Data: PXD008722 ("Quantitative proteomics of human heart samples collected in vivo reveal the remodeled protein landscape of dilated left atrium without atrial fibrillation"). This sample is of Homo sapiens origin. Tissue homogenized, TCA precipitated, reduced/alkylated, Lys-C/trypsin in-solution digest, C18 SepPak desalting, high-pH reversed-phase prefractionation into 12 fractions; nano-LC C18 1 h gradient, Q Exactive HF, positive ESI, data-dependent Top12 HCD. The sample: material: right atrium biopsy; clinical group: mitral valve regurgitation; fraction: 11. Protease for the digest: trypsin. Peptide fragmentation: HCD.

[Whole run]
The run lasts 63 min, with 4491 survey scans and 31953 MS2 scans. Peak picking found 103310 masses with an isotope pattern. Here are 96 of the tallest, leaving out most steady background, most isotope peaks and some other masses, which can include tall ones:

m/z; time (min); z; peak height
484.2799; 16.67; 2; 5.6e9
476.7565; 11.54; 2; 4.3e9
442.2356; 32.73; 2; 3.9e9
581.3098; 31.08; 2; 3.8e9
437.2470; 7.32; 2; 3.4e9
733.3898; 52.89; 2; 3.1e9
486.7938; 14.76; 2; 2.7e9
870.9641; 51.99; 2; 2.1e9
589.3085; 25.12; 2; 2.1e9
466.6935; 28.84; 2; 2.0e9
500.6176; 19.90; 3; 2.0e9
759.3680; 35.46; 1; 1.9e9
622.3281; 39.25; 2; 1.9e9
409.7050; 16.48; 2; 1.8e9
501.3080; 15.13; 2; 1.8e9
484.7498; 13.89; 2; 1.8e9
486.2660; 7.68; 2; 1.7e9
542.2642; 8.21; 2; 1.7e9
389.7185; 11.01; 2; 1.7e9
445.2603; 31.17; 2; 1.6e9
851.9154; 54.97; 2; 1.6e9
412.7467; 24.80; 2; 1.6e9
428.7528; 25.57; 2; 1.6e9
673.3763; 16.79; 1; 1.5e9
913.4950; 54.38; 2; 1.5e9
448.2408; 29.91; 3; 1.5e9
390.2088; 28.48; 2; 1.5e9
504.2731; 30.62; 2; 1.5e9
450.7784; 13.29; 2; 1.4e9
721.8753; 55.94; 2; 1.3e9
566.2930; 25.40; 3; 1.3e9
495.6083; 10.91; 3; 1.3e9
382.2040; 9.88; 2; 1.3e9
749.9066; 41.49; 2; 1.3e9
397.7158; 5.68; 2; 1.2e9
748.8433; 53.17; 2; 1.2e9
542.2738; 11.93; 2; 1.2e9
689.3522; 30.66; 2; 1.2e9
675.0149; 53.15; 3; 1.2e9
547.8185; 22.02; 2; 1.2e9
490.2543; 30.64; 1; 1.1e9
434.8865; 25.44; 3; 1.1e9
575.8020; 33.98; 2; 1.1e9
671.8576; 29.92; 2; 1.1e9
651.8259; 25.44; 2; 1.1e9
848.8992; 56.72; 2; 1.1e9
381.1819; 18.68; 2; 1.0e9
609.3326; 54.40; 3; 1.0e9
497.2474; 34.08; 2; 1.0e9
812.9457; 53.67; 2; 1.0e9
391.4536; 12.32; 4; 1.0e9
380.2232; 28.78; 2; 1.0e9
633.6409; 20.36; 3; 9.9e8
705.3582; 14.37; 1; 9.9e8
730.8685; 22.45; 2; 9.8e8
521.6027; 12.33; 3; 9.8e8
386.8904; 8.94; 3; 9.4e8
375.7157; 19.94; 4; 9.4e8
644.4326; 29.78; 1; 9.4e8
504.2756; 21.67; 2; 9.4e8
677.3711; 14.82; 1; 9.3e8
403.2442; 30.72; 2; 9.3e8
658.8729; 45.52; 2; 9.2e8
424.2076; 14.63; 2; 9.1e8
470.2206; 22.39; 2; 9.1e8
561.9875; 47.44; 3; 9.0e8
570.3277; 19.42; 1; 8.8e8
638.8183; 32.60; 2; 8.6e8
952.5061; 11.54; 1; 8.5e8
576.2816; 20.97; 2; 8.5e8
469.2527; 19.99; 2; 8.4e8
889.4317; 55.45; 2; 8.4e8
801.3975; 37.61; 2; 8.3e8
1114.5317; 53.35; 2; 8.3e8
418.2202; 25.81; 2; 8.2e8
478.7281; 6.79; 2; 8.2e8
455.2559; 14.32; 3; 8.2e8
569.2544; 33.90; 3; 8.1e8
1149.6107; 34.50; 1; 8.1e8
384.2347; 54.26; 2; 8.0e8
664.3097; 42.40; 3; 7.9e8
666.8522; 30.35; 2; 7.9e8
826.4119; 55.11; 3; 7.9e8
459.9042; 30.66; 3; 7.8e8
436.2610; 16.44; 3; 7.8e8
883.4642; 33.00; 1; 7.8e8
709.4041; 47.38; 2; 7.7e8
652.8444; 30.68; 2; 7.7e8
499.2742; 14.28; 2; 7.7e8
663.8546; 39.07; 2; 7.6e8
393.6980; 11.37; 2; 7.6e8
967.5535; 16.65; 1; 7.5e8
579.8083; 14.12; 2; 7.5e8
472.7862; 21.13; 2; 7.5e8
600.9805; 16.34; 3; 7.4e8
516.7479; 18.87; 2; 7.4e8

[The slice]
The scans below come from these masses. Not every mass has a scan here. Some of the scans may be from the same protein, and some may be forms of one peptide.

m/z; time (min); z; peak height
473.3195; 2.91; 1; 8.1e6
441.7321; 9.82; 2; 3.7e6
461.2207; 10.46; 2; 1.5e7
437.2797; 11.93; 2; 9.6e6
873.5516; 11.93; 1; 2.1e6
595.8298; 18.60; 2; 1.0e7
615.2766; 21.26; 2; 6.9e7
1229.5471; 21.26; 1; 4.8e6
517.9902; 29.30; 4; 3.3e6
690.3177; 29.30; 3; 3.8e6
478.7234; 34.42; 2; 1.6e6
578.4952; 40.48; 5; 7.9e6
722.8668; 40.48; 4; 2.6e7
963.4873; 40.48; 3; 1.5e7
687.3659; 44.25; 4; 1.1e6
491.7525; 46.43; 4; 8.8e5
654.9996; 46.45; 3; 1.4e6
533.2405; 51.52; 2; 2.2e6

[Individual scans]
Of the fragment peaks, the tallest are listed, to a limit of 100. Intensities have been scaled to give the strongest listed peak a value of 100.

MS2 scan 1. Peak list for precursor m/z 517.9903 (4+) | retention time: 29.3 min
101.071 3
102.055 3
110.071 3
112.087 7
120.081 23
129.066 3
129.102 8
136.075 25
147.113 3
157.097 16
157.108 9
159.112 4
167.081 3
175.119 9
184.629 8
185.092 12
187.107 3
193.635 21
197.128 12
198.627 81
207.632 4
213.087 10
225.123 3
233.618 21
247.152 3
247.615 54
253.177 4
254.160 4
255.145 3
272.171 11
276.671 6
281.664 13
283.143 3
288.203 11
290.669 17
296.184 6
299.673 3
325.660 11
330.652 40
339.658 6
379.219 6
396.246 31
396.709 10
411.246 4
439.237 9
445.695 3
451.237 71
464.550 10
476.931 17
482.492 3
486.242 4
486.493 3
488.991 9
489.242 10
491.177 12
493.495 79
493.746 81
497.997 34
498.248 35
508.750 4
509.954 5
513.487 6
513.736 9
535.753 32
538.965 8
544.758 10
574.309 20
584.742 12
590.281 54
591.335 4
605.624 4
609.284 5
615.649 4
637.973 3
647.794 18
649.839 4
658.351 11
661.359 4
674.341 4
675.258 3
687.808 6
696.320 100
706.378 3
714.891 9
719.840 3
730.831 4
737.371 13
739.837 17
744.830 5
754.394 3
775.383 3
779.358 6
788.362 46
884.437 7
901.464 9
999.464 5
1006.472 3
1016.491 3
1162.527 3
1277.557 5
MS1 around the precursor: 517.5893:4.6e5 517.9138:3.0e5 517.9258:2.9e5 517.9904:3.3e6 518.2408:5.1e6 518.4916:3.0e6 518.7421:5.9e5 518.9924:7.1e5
Best hit: RRT(ph)PSPDYDFYYRPR (0.95); RRTPS(ph)PDYDFYYRPR (0.05)
The site of the modification is ambiguous.
From: Titin (TTN, Q8WZ42)
Peak assignments (best match): 112.087 -> R-NH3 immonium | 120.081 -> F immonium | 136.075 -> Y immonium | 157.097 -> PS-CO internal | 157.108 -> b2^2 | 167.081 -> PS-H2O internal | 175.119 -> y1 | 185.092 -> PS internal | 198.627 -> b3-H3PO4^2 | 213.087 -> PD internal | 247.152 -> b4-H3PO4^2 | 247.615 -> b3^2 | 254.160 -> y2-H2O | 255.145 -> y2-NH3 | 272.171 -> y2 | 290.669 -> b5-H3PO4^2 | 296.184 -> b2-NH3 | 330.652 -> b5-H2O^2 | 339.658 -> b5^2 | 396.246 -> b3-H3PO4 | 396.709 -> b7-H3PO4^2 | 411.246 -> y3-NH3 | 445.695 -> b7^2 | 451.237 -> y6^2 | 464.550 -> y10^3 | 491.177 -> PDYD internal | 493.495 -> prec-H3PO4^4 | 493.746 -> prec-H3PO4^4 iso1 | 508.750 -> y7^2 | 513.487 -> prec-H2O^4 | 513.736 -> prec-NH3^4 | 535.753 -> b9-H3PO4^2 | 574.309 -> y4-NH3 | 584.742 -> b9^2 | 590.281 -> y8^2 | 591.335 -> y4 | 609.284 -> b10-H3PO4^2 | 647.794 -> y9^2 | 675.258 -> PSPDYD internal | 687.808 -> y10-NH3^2 | 696.320 -> y10^2 | 730.831 -> y11-H2O^2 | 737.371 -> y5-NH3 | 739.837 -> y11^2 | 754.394 -> y5 | 779.358 -> y12-H2O^2 | 788.362 -> y12^2 | 884.437 -> y6-NH3 | 901.464 -> y6 | 999.464 -> y7-NH3 | 1016.491 -> y7 | 1162.527 -> y8-NH3 | 1277.557 -> y9-NH3

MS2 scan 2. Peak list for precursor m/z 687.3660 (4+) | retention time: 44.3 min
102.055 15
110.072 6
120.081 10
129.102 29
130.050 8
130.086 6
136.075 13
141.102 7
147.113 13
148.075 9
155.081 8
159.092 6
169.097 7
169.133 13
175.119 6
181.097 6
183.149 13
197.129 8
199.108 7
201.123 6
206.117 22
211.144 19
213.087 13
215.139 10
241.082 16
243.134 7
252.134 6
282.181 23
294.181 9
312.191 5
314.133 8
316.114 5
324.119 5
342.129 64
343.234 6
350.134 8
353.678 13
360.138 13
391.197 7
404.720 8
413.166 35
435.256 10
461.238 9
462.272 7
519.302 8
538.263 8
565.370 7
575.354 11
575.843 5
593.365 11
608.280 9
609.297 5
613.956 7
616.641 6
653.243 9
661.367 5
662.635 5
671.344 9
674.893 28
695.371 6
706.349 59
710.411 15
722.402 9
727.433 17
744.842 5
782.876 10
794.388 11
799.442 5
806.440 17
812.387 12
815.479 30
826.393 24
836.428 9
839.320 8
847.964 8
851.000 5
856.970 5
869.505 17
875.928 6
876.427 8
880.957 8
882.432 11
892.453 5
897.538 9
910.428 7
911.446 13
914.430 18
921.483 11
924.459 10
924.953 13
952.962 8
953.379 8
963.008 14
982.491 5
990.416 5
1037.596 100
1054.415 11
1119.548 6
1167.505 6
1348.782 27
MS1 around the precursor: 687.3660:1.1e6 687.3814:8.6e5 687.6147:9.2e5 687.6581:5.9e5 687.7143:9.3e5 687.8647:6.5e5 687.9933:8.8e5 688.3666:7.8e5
Best hit: VKVASIEIGPVSGQIM(ox)HAVGEEGGHVK as its M+2 isotope (0.90)
From: Titin (TTN, Q8WZ42)
Peak assignments: 102.055 -> E immonium | 110.072 -> H immonium | 129.102 -> y1-H2O | 130.086 -> y1-NH3 | 147.113 -> y1 | 211.144 -> b2-NH3 | 609.297 -> y6-NH3 | 616.641 -> y18^3 | 710.411 -> b7-NH3 | 727.433 -> b7 | 782.876 -> y15^2 | 812.387 -> y8 | 826.393 -> y16^2 | 875.928 -> y17^2 | 876.427 -> y17^2 iso1 | 892.453 -> y18-CH4SO^2 | 897.538 -> b9 | 924.459 -> y18^2 | 924.953 -> y18^2 iso1 | 952.962 -> y19^2 | 982.491 -> y10 | 1119.548 -> y11

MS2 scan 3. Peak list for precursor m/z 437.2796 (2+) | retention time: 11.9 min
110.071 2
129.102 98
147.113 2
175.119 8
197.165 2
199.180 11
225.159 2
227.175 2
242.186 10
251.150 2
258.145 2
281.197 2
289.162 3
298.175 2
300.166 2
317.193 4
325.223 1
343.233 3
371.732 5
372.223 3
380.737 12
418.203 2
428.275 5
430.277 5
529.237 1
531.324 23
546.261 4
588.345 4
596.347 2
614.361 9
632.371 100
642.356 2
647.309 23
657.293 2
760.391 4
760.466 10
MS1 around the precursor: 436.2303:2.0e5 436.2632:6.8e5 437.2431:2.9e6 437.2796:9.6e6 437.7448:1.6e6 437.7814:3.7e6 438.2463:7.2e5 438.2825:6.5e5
Best hit: IKTTLAAR (0.99)
From: Titin (TTN, Q8WZ42)
Peak assignments: 175.119 -> y1 | 225.159 -> b2-NH3 | 242.186 -> b2 | 300.166 -> y3-NH3 | 317.193 -> y3 | 325.223 -> b3-H2O | 343.233 -> b3 | 371.732 -> y7-H2O^2 | 372.223 -> y7-NH3^2 | 380.737 -> y7^2 | 428.275 -> prec-H2O^2 | 430.277 -> y4 | 531.324 -> y5 | 614.361 -> y6-H2O | 632.371 -> y6 | 760.466 -> y7

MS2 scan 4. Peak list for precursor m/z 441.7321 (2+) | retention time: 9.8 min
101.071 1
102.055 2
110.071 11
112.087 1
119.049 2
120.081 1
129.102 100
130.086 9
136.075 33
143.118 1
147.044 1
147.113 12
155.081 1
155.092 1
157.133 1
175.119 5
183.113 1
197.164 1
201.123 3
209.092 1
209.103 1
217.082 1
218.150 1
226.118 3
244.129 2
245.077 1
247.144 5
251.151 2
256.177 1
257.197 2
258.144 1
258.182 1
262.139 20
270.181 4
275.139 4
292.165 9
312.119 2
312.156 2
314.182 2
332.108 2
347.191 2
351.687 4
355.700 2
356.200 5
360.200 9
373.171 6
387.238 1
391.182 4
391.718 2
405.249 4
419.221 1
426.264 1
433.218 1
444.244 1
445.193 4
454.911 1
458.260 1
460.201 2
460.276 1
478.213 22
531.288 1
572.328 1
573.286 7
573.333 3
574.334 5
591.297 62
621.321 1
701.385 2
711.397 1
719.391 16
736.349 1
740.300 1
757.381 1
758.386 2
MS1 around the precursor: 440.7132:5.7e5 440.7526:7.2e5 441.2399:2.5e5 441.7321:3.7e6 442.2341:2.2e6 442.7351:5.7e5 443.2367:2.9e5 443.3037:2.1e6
Best hit: YKLSEDK (0.99)
From: Titin (TTN, Q8WZ42)
Peak assignments: 102.055 -> E immonium | 129.102 -> y1-H2O | 130.086 -> y1-NH3 | 136.075 -> Y immonium | 147.113 -> y1 | 183.113 -> LS-H2O internal | 201.123 -> LS internal | 217.082 -> SE internal | 244.129 -> y2-H2O | 245.077 -> ED internal | 262.139 -> y2 | 275.139 -> b2-NH3 | 292.165 -> b2 | 332.108 -> SED internal | 351.687 -> y6-NH3^2 | 360.200 -> y6^2 | 373.171 -> y3-H2O | 387.238 -> b3-H2O | 391.182 -> y3 | 405.249 -> b3 | 433.218 -> prec-NH3^2 | 445.193 -> LSED internal | 458.260 -> KLSE internal | 460.201 -> y4-H2O | 478.213 -> y4 | 573.286 -> y5-H2O | 591.297 -> y5 | 621.321 -> b5 | 701.385 -> y6-H2O | 719.391 -> y6 | 736.349 -> b6

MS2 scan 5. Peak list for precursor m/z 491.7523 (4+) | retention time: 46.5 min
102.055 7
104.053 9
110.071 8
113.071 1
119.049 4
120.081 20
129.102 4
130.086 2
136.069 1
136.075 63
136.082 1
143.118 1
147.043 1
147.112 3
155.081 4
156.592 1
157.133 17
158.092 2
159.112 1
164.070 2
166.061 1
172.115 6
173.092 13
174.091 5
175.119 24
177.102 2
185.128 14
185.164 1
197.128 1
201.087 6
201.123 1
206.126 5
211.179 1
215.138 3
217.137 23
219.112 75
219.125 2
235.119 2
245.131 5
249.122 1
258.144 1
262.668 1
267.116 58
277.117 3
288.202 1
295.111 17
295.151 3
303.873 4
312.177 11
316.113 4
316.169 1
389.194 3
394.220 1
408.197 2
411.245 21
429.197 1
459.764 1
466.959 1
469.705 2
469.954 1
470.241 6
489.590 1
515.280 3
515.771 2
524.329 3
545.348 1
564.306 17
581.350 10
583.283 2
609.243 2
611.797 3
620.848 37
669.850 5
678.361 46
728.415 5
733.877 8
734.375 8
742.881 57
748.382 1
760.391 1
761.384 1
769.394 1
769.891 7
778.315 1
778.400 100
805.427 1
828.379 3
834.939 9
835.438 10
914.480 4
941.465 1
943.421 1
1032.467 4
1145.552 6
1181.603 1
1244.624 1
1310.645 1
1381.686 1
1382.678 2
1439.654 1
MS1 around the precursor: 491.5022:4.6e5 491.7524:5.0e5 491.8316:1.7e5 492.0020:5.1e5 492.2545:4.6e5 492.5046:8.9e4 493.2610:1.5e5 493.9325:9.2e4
Best hit: YMIAEDLGRGEFGIVHR as its M+1 isotope (0.99)
From: Titin (TTN, Q8WZ42)
Peak assignments: 102.055 -> E immonium | 104.053 -> M immonium | 110.071 -> H immonium | 120.081 -> F immonium | 136.075 -> Y immonium | 156.592 -> y2^2 | 157.133 -> IA-CO internal | 158.092 -> y1-NH3 | 173.092 -> AE-CO internal | 175.119 -> y1 | 185.128 -> IA internal | 201.087 -> AE internal | 206.126 -> y3^2 | 217.137 -> MI-CO internal | 245.131 -> MI internal | 249.122 -> EF-CO internal | 262.668 -> y4^2 | 267.116 -> a2 | 277.117 -> EF internal | 295.111 -> b2 | 295.151 -> y2-NH3 | 312.177 -> y2 | 316.113 -> AED internal | 316.169 -> MIA internal | 394.220 -> y3-NH3 | 408.197 -> b3 | 411.245 -> y3 | 429.197 -> IAED internal | 524.329 -> y4 | 564.306 -> y10^2 | 581.350 -> y5 | 620.848 -> y11^2 | 669.850 -> y12-NH3^2 | 678.361 -> y12^2 | 728.415 -> y6 | 733.877 -> y13-H2O^2 | 734.375 -> y13-NH3^2 | 742.881 -> y13^2 | 769.394 -> y14-H2O^2 | 769.891 -> y14-NH3^2 | 778.400 -> y14^2 | 834.939 -> y15^2 | 835.438 -> y15^2 iso1 | 914.480 -> y8 | 1439.654 -> b13

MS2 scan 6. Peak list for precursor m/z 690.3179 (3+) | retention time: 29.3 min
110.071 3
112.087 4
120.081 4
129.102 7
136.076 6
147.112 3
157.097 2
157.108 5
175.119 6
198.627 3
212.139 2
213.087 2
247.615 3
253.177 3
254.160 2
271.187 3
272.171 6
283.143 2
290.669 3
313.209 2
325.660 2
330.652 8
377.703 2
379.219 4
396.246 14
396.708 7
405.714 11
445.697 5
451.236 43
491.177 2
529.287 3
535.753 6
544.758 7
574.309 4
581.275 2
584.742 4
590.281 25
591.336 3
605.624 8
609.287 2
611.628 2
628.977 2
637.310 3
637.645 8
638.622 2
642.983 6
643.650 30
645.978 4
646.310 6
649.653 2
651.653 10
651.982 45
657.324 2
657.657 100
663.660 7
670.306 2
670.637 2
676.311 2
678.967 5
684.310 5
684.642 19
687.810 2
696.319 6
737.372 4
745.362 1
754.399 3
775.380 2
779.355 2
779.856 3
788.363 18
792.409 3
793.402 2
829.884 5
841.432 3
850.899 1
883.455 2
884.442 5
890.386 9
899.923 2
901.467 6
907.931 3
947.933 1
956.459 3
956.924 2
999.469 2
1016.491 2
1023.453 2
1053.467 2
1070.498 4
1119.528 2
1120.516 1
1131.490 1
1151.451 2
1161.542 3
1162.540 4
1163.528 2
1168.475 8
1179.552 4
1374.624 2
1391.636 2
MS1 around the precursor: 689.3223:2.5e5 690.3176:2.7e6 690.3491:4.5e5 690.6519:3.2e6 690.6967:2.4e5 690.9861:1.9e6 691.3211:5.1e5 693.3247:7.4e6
The same neutral mass as scan 1, in a different charge state and at about the same time. Shared peaks include scan 1's y4, y5, y6, y6^2, y7, y8^2, y10^2 and y12^2.
Best hit: RRT(ph)PSPDYDFYYRPR (0.95)
From: Titin (TTN, Q8WZ42)
Peak assignments: 112.087 -> R-NH3 immonium | 120.081 -> F immonium | 136.076 -> Y immonium | 157.108 -> b2^2 | 175.119 -> y1 | 198.627 -> b3-H3PO4^2 | 213.087 -> PD internal | 247.615 -> b3^2 | 254.160 -> y2-H2O | 272.171 -> y2 | 290.669 -> b5-H3PO4^2 | 313.209 -> b2 | 330.652 -> b5-H2O^2 | 377.703 -> y5^2 | 396.246 -> b3-H3PO4 | 396.708 -> b7-H3PO4^2 | 445.697 -> b7^2 | 451.236 -> y6^2 | 491.177 -> PDYD internal | 535.753 -> b9-H3PO4^2 | 574.309 -> y4-NH3 | 581.275 -> y8-H2O^2 | 584.742 -> b9^2 | 590.281 -> y8^2 | 591.336 -> y4 | 609.287 -> b10-H3PO4^2 | 657.657 -> prec-H3PO4^3 | 684.310 -> prec-H2O^3 | 684.642 -> prec-NH3^3 | 687.810 -> y10-NH3^2 | 696.319 -> y10^2 | 737.372 -> y5-NH3 | 754.399 -> y5 | 779.355 -> y12-H2O^2 | 779.856 -> y12-NH3^2 | 788.363 -> y12^2 | 792.409 -> b7-H3PO4 | 829.884 -> y13-H3PO4^2 | 884.442 -> y6-NH3 | 890.386 -> b7 | 901.467 -> y6 | 907.931 -> y14-H3PO4^2 | 956.924 -> y14^2 | 999.469 -> y7-NH3 | 1016.491 -> y7 | 1070.498 -> b9-H3PO4 | 1151.451 -> b9-NH3 | 1161.542 -> y8-H2O | 1162.540 -> y8-NH3 | 1168.475 -> b9 | 1179.552 -> y8 | 1391.636 -> y10

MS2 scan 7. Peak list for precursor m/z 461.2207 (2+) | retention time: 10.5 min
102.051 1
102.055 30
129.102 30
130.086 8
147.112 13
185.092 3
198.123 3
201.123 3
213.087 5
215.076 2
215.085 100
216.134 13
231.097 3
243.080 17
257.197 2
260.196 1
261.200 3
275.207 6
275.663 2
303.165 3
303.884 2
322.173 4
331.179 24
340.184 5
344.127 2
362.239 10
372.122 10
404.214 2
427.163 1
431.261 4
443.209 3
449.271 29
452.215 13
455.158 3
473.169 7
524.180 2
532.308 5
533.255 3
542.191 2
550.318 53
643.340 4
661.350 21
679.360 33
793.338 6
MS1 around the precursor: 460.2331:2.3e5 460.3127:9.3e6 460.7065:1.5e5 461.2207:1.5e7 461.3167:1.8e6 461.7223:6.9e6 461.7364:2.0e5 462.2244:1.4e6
Best hit: C(pyrocam)VETSSKK (0.75)
From: Titin (TTN, Q8WZ42), if the peptide is right
Peak assignments: 102.055 -> E immonium | 129.102 -> y1-H2O | 130.086 -> y1-NH3 | 147.112 -> y1 | 213.087 -> ET-H2O internal | 215.085 -> a2 | 216.134 -> y4-H2O^2 | 231.097 -> ET internal | 243.080 -> b2 | 257.197 -> y2-H2O | 275.207 -> y2 | 275.663 -> y5^2 | 303.165 -> SSK internal | 331.179 -> y6-H2O^2 | 340.184 -> y6^2 | 344.127 -> a3 | 362.239 -> y3 | 372.122 -> b3 | 404.214 -> TSSK internal | 431.261 -> y4-H2O | 449.271 -> y4 | 452.215 -> prec-H2O^2 | 455.158 -> b4-H2O | 473.169 -> b4 | 532.308 -> y5-H2O | 542.191 -> b5-H2O | 550.318 -> y5 | 661.350 -> y6-H2O | 679.360 -> y6

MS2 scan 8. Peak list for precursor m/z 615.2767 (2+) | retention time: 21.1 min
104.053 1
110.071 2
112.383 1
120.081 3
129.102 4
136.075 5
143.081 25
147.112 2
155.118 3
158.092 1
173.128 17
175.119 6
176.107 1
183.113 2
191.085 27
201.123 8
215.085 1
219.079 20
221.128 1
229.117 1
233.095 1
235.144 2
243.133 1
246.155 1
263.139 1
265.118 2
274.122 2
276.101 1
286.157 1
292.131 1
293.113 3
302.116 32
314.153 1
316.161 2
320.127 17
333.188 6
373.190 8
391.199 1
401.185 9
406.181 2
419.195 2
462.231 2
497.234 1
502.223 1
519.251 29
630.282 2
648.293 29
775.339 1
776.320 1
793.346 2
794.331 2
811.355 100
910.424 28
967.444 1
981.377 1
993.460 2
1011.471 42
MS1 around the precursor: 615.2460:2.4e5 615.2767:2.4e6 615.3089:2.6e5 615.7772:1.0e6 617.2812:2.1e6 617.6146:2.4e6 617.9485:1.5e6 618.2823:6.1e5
Best hit: SMTVYEGESAR (0.99)
From: Titin (TTN, Q8WZ42)
Peak assignments: 104.053 -> M immonium | 136.075 -> Y immonium | 158.092 -> y1-NH3 | 173.128 -> TV-CO internal | 175.119 -> y1 | 183.113 -> TV-H2O internal | 191.085 -> a2 | 201.123 -> TV internal | 215.085 -> MT-H2O internal | 219.079 -> b2 | 233.095 -> MT internal | 235.144 -> VY-CO internal | 246.155 -> y2 | 263.139 -> VY internal | 265.118 -> YE-CO internal | 292.131 -> a3 | 293.113 -> YE internal | 302.116 -> b3-H2O | 316.161 -> y3-NH3 | 320.127 -> b3 | 333.188 -> y3 | 391.199 -> a4 | 401.185 -> b4-H2O | 406.181 -> y7^2 | 419.195 -> b4 | 462.231 -> y4 | 497.234 -> y9-H2O^2 | 502.223 -> y5-NH3 | 519.251 -> y5 | 630.282 -> y6-H2O | 648.293 -> y6 | 793.346 -> y7-H2O | 794.331 -> y7-NH3 | 811.355 -> y7 | 910.424 -> y8 | 993.460 -> y9-H2O | 1011.471 -> y9

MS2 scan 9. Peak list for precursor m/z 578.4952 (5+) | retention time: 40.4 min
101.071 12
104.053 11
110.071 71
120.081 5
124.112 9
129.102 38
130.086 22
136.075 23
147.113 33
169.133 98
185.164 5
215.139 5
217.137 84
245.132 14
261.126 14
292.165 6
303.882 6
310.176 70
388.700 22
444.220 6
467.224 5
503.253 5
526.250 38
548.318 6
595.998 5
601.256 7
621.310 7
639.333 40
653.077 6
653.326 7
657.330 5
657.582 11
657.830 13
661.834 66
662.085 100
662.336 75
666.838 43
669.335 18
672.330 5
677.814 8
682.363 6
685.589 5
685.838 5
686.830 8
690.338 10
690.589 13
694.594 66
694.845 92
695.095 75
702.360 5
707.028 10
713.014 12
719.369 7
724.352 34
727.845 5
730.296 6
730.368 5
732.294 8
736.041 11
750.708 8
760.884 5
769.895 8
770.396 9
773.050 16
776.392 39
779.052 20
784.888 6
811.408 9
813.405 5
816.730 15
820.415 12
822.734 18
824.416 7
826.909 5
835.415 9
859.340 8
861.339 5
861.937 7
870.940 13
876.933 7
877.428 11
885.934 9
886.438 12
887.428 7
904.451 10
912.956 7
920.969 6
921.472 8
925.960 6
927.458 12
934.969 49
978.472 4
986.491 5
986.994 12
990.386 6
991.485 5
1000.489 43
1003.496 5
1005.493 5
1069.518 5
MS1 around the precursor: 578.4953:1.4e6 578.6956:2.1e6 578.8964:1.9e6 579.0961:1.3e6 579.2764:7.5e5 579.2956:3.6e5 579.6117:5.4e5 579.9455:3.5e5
Best hit: IMAEREDEELLRPVTTTQHLSEYK (0.90)
From: Titin (TTN, Q8WZ42)
Peak assignments: 101.071 -> Q immonium | 104.053 -> M immonium | 110.071 -> H immonium | 129.102 -> y1-H2O | 130.086 -> y1-NH3 | 136.075 -> Y immonium | 147.113 -> y1 | 217.137 -> a2 | 245.132 -> b2 | 292.165 -> y2-H2O | 310.176 -> y2 | 388.700 -> y6^2 | 444.220 -> y7-NH3^2 | 467.224 -> HLSE internal | 503.253 -> y8^2 | 526.250 -> y4 | 595.998 -> y15^3 | 639.333 -> y5 | 662.336 -> b17^3 | 702.360 -> y12^2 | 750.708 -> b19^3 | 776.392 -> y6 | 886.438 -> y7-H2O | 887.428 -> y7-NH3 | 904.451 -> y7 | 1005.493 -> y8

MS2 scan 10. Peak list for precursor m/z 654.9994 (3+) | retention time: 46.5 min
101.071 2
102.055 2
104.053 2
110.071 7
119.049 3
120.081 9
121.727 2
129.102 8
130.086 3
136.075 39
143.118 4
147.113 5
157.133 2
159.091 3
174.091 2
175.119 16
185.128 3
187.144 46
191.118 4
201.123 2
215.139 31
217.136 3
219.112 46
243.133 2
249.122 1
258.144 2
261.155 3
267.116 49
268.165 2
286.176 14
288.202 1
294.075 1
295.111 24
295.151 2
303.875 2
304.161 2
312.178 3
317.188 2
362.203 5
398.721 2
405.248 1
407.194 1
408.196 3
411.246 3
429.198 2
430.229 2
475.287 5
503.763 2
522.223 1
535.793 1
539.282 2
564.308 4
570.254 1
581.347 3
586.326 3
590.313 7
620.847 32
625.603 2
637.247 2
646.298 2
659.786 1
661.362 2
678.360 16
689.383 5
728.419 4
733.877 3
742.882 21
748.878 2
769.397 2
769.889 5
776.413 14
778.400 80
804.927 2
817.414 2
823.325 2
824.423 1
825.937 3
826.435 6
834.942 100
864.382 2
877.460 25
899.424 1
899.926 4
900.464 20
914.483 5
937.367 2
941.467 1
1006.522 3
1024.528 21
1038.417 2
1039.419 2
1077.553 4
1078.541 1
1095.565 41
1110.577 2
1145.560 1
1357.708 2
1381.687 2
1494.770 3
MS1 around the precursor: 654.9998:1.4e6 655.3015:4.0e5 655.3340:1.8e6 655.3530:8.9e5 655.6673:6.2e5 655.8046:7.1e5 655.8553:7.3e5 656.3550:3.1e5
Best hit: YMIAEDLGRGEFGIVHR (0.99)
From: Titin (TTN, Q8WZ42)
Peak assignments: 102.055 -> E immonium | 104.053 -> M immonium | 110.071 -> H immonium | 120.081 -> F immonium | 136.075 -> Y immonium | 157.133 -> IA-CO internal | 175.119 -> y1 | 185.128 -> IA internal | 267.116 -> a2 | 295.111 -> b2 | 295.151 -> y2-NH3 | 312.178 -> y2 | 408.196 -> b3 | 411.246 -> y3 | 429.198 -> IAED internal | 535.793 -> y9^2 | 564.308 -> y10^2 | 581.347 -> y5 | 620.847 -> y11^2 | 678.360 -> y12^2 | 728.419 -> y6 | 733.877 -> y13-H2O^2 | 742.882 -> y13^2 | 769.397 -> y14-H2O^2 | 769.889 -> y14-NH3^2 | 778.400 -> y14^2 | 825.937 -> y15-H2O^2 | 826.435 -> y15-NH3^2 | 834.942 -> y15^2 | 900.464 -> y16^2 | 914.483 -> y8 | 1110.577 -> y10-NH3
Likely interfering peptide: TLAFTSVDLTNK (2+, m/z 655.35): 147.113 -> y1 | 215.139 -> b2 | 261.155 -> y2 | 286.176 -> b3 | 362.203 -> y3 | 475.287 -> y4 | 590.313 -> y5 | 689.383 -> y6 | 776.413 -> y7 | 877.460 -> y8 | 1024.528 -> y9 | 1095.565 -> y10

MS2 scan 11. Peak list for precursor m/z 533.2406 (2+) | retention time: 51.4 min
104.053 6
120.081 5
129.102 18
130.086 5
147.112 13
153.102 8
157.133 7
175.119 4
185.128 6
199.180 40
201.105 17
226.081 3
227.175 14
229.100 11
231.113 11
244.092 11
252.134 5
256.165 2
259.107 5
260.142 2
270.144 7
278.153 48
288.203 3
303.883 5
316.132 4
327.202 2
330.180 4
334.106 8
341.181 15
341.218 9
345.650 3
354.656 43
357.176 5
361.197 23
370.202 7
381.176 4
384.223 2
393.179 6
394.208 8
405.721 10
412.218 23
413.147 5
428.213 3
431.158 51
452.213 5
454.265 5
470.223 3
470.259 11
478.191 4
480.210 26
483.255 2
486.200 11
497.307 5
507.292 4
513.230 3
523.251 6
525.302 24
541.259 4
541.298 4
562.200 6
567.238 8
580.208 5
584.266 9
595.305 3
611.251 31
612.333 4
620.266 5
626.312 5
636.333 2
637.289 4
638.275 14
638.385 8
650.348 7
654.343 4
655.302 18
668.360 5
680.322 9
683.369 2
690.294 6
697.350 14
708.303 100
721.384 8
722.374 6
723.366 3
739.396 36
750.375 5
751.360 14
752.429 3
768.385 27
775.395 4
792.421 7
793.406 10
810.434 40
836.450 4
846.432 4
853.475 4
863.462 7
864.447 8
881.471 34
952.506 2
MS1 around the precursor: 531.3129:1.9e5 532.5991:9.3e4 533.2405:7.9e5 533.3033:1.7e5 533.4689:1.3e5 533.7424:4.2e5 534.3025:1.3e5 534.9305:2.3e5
Best hit: (pyro)-QFVPMSDMK (0.99)
From: Titin (TTN, Q8WZ42)
Peak assignments: 104.053 -> M immonium | 120.081 -> F immonium | 129.102 -> y1-H2O | 130.086 -> y1-NH3 | 147.112 -> y1 | 231.113 -> a2 | 259.107 -> b2 | 260.142 -> y2-H2O | 278.153 -> y2 | 316.132 -> PMS internal | 330.180 -> a3 | 334.106 -> MSD internal | 345.650 -> y6-H2O^2 | 354.656 -> y6^2 | 393.179 -> y3 | 431.158 -> PMSD internal | 480.210 -> y4 | 562.200 -> PMSDM internal | 611.251 -> y5 | 690.294 -> y6-H2O | 708.303 -> y6

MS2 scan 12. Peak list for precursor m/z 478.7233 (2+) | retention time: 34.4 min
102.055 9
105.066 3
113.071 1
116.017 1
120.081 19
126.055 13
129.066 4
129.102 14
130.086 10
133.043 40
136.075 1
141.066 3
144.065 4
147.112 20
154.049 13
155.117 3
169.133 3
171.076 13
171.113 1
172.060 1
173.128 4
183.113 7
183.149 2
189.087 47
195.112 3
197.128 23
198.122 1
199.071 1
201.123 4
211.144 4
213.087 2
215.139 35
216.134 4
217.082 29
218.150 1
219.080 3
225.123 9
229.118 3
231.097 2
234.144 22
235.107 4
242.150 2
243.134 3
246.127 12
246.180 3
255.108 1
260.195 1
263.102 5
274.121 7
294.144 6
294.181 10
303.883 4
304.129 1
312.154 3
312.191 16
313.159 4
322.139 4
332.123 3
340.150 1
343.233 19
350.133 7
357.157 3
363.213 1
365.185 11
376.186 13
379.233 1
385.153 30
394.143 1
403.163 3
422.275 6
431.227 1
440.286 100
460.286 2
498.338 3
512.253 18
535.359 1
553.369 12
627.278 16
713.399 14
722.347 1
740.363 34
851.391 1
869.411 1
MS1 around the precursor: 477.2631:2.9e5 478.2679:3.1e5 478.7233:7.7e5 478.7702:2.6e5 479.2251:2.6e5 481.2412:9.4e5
Best hit: SELDFMSK (0.99)
From: Titin (TTN, Q8WZ42)
Peak assignments: 102.055 -> E immonium | 120.081 -> F immonium | 129.102 -> y1-H2O | 130.086 -> y1-NH3 | 147.112 -> y1 | 189.087 -> a2 | 199.071 -> b2-H2O | 216.134 -> y2-H2O | 217.082 -> b2 | 234.144 -> y2 | 312.154 -> b3-H2O | 365.185 -> y3 | 376.186 -> LDF internal | 394.143 -> DFM internal | 512.253 -> y4 | 627.278 -> y5 | 722.347 -> y6-H2O | 740.363 -> y6 | 851.391 -> y7-H2O | 869.411 -> y7
Likely interfering peptide: ELC(cam)LPPVK (2+, m/z 478.27): 243.134 -> b2 | 246.180 -> y2 | 343.233 -> y3 | 403.163 -> b3 | 440.286 -> y4 | 553.369 -> y5 | 713.399 -> y6

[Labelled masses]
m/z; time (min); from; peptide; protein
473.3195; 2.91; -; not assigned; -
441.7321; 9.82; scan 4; YKLSEDK; TTN
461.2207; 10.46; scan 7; C(pyrocam)VETSSKK (uncertain); TTN, if the peptide is right
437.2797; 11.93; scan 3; IKTTLAAR; TTN
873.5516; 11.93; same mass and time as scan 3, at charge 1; IKTTLAAR; TTN
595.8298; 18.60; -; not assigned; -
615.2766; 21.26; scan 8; SMTVYEGESAR; TTN
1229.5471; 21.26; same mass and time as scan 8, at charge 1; SMTVYEGESAR; TTN
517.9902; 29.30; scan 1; RRT(ph)PSPDYDFYYRPR (site uncertain); TTN
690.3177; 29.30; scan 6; RRT(ph)PSPDYDFYYRPR; TTN
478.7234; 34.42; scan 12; SELDFMSK; TTN
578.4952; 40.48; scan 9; IMAEREDEELLRPVTTTQHLSEYK; TTN
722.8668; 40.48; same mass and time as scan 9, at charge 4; IMAEREDEELLRPVTTTQHLSEYK; TTN
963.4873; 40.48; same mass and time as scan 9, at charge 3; IMAEREDEELLRPVTTTQHLSEYK; TTN
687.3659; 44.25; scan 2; VKVASIEIGPVSGQIM(ox)HAVGEEGGHVK as its M+2 isotope; TTN
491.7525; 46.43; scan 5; YMIAEDLGRGEFGIVHR as its M+1 isotope; TTN
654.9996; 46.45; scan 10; YMIAEDLGRGEFGIVHR; TTN
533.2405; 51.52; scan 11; (pyro)-QFVPMSDMK; TTN

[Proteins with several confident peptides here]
- Scans 1, 2, 3, 4, 5, 6, 8, 9, 10, 11 and 12: 9 peptides of Titin (TTN, Q8WZ42). These scans cover residues 32178-32194, 32487-32513, 32920-32928, 32996-33010, 33123-33154, 33482-33489, 33496-33506 and 33825-33831 of its 34350 residues. Scan 7 may belong here too.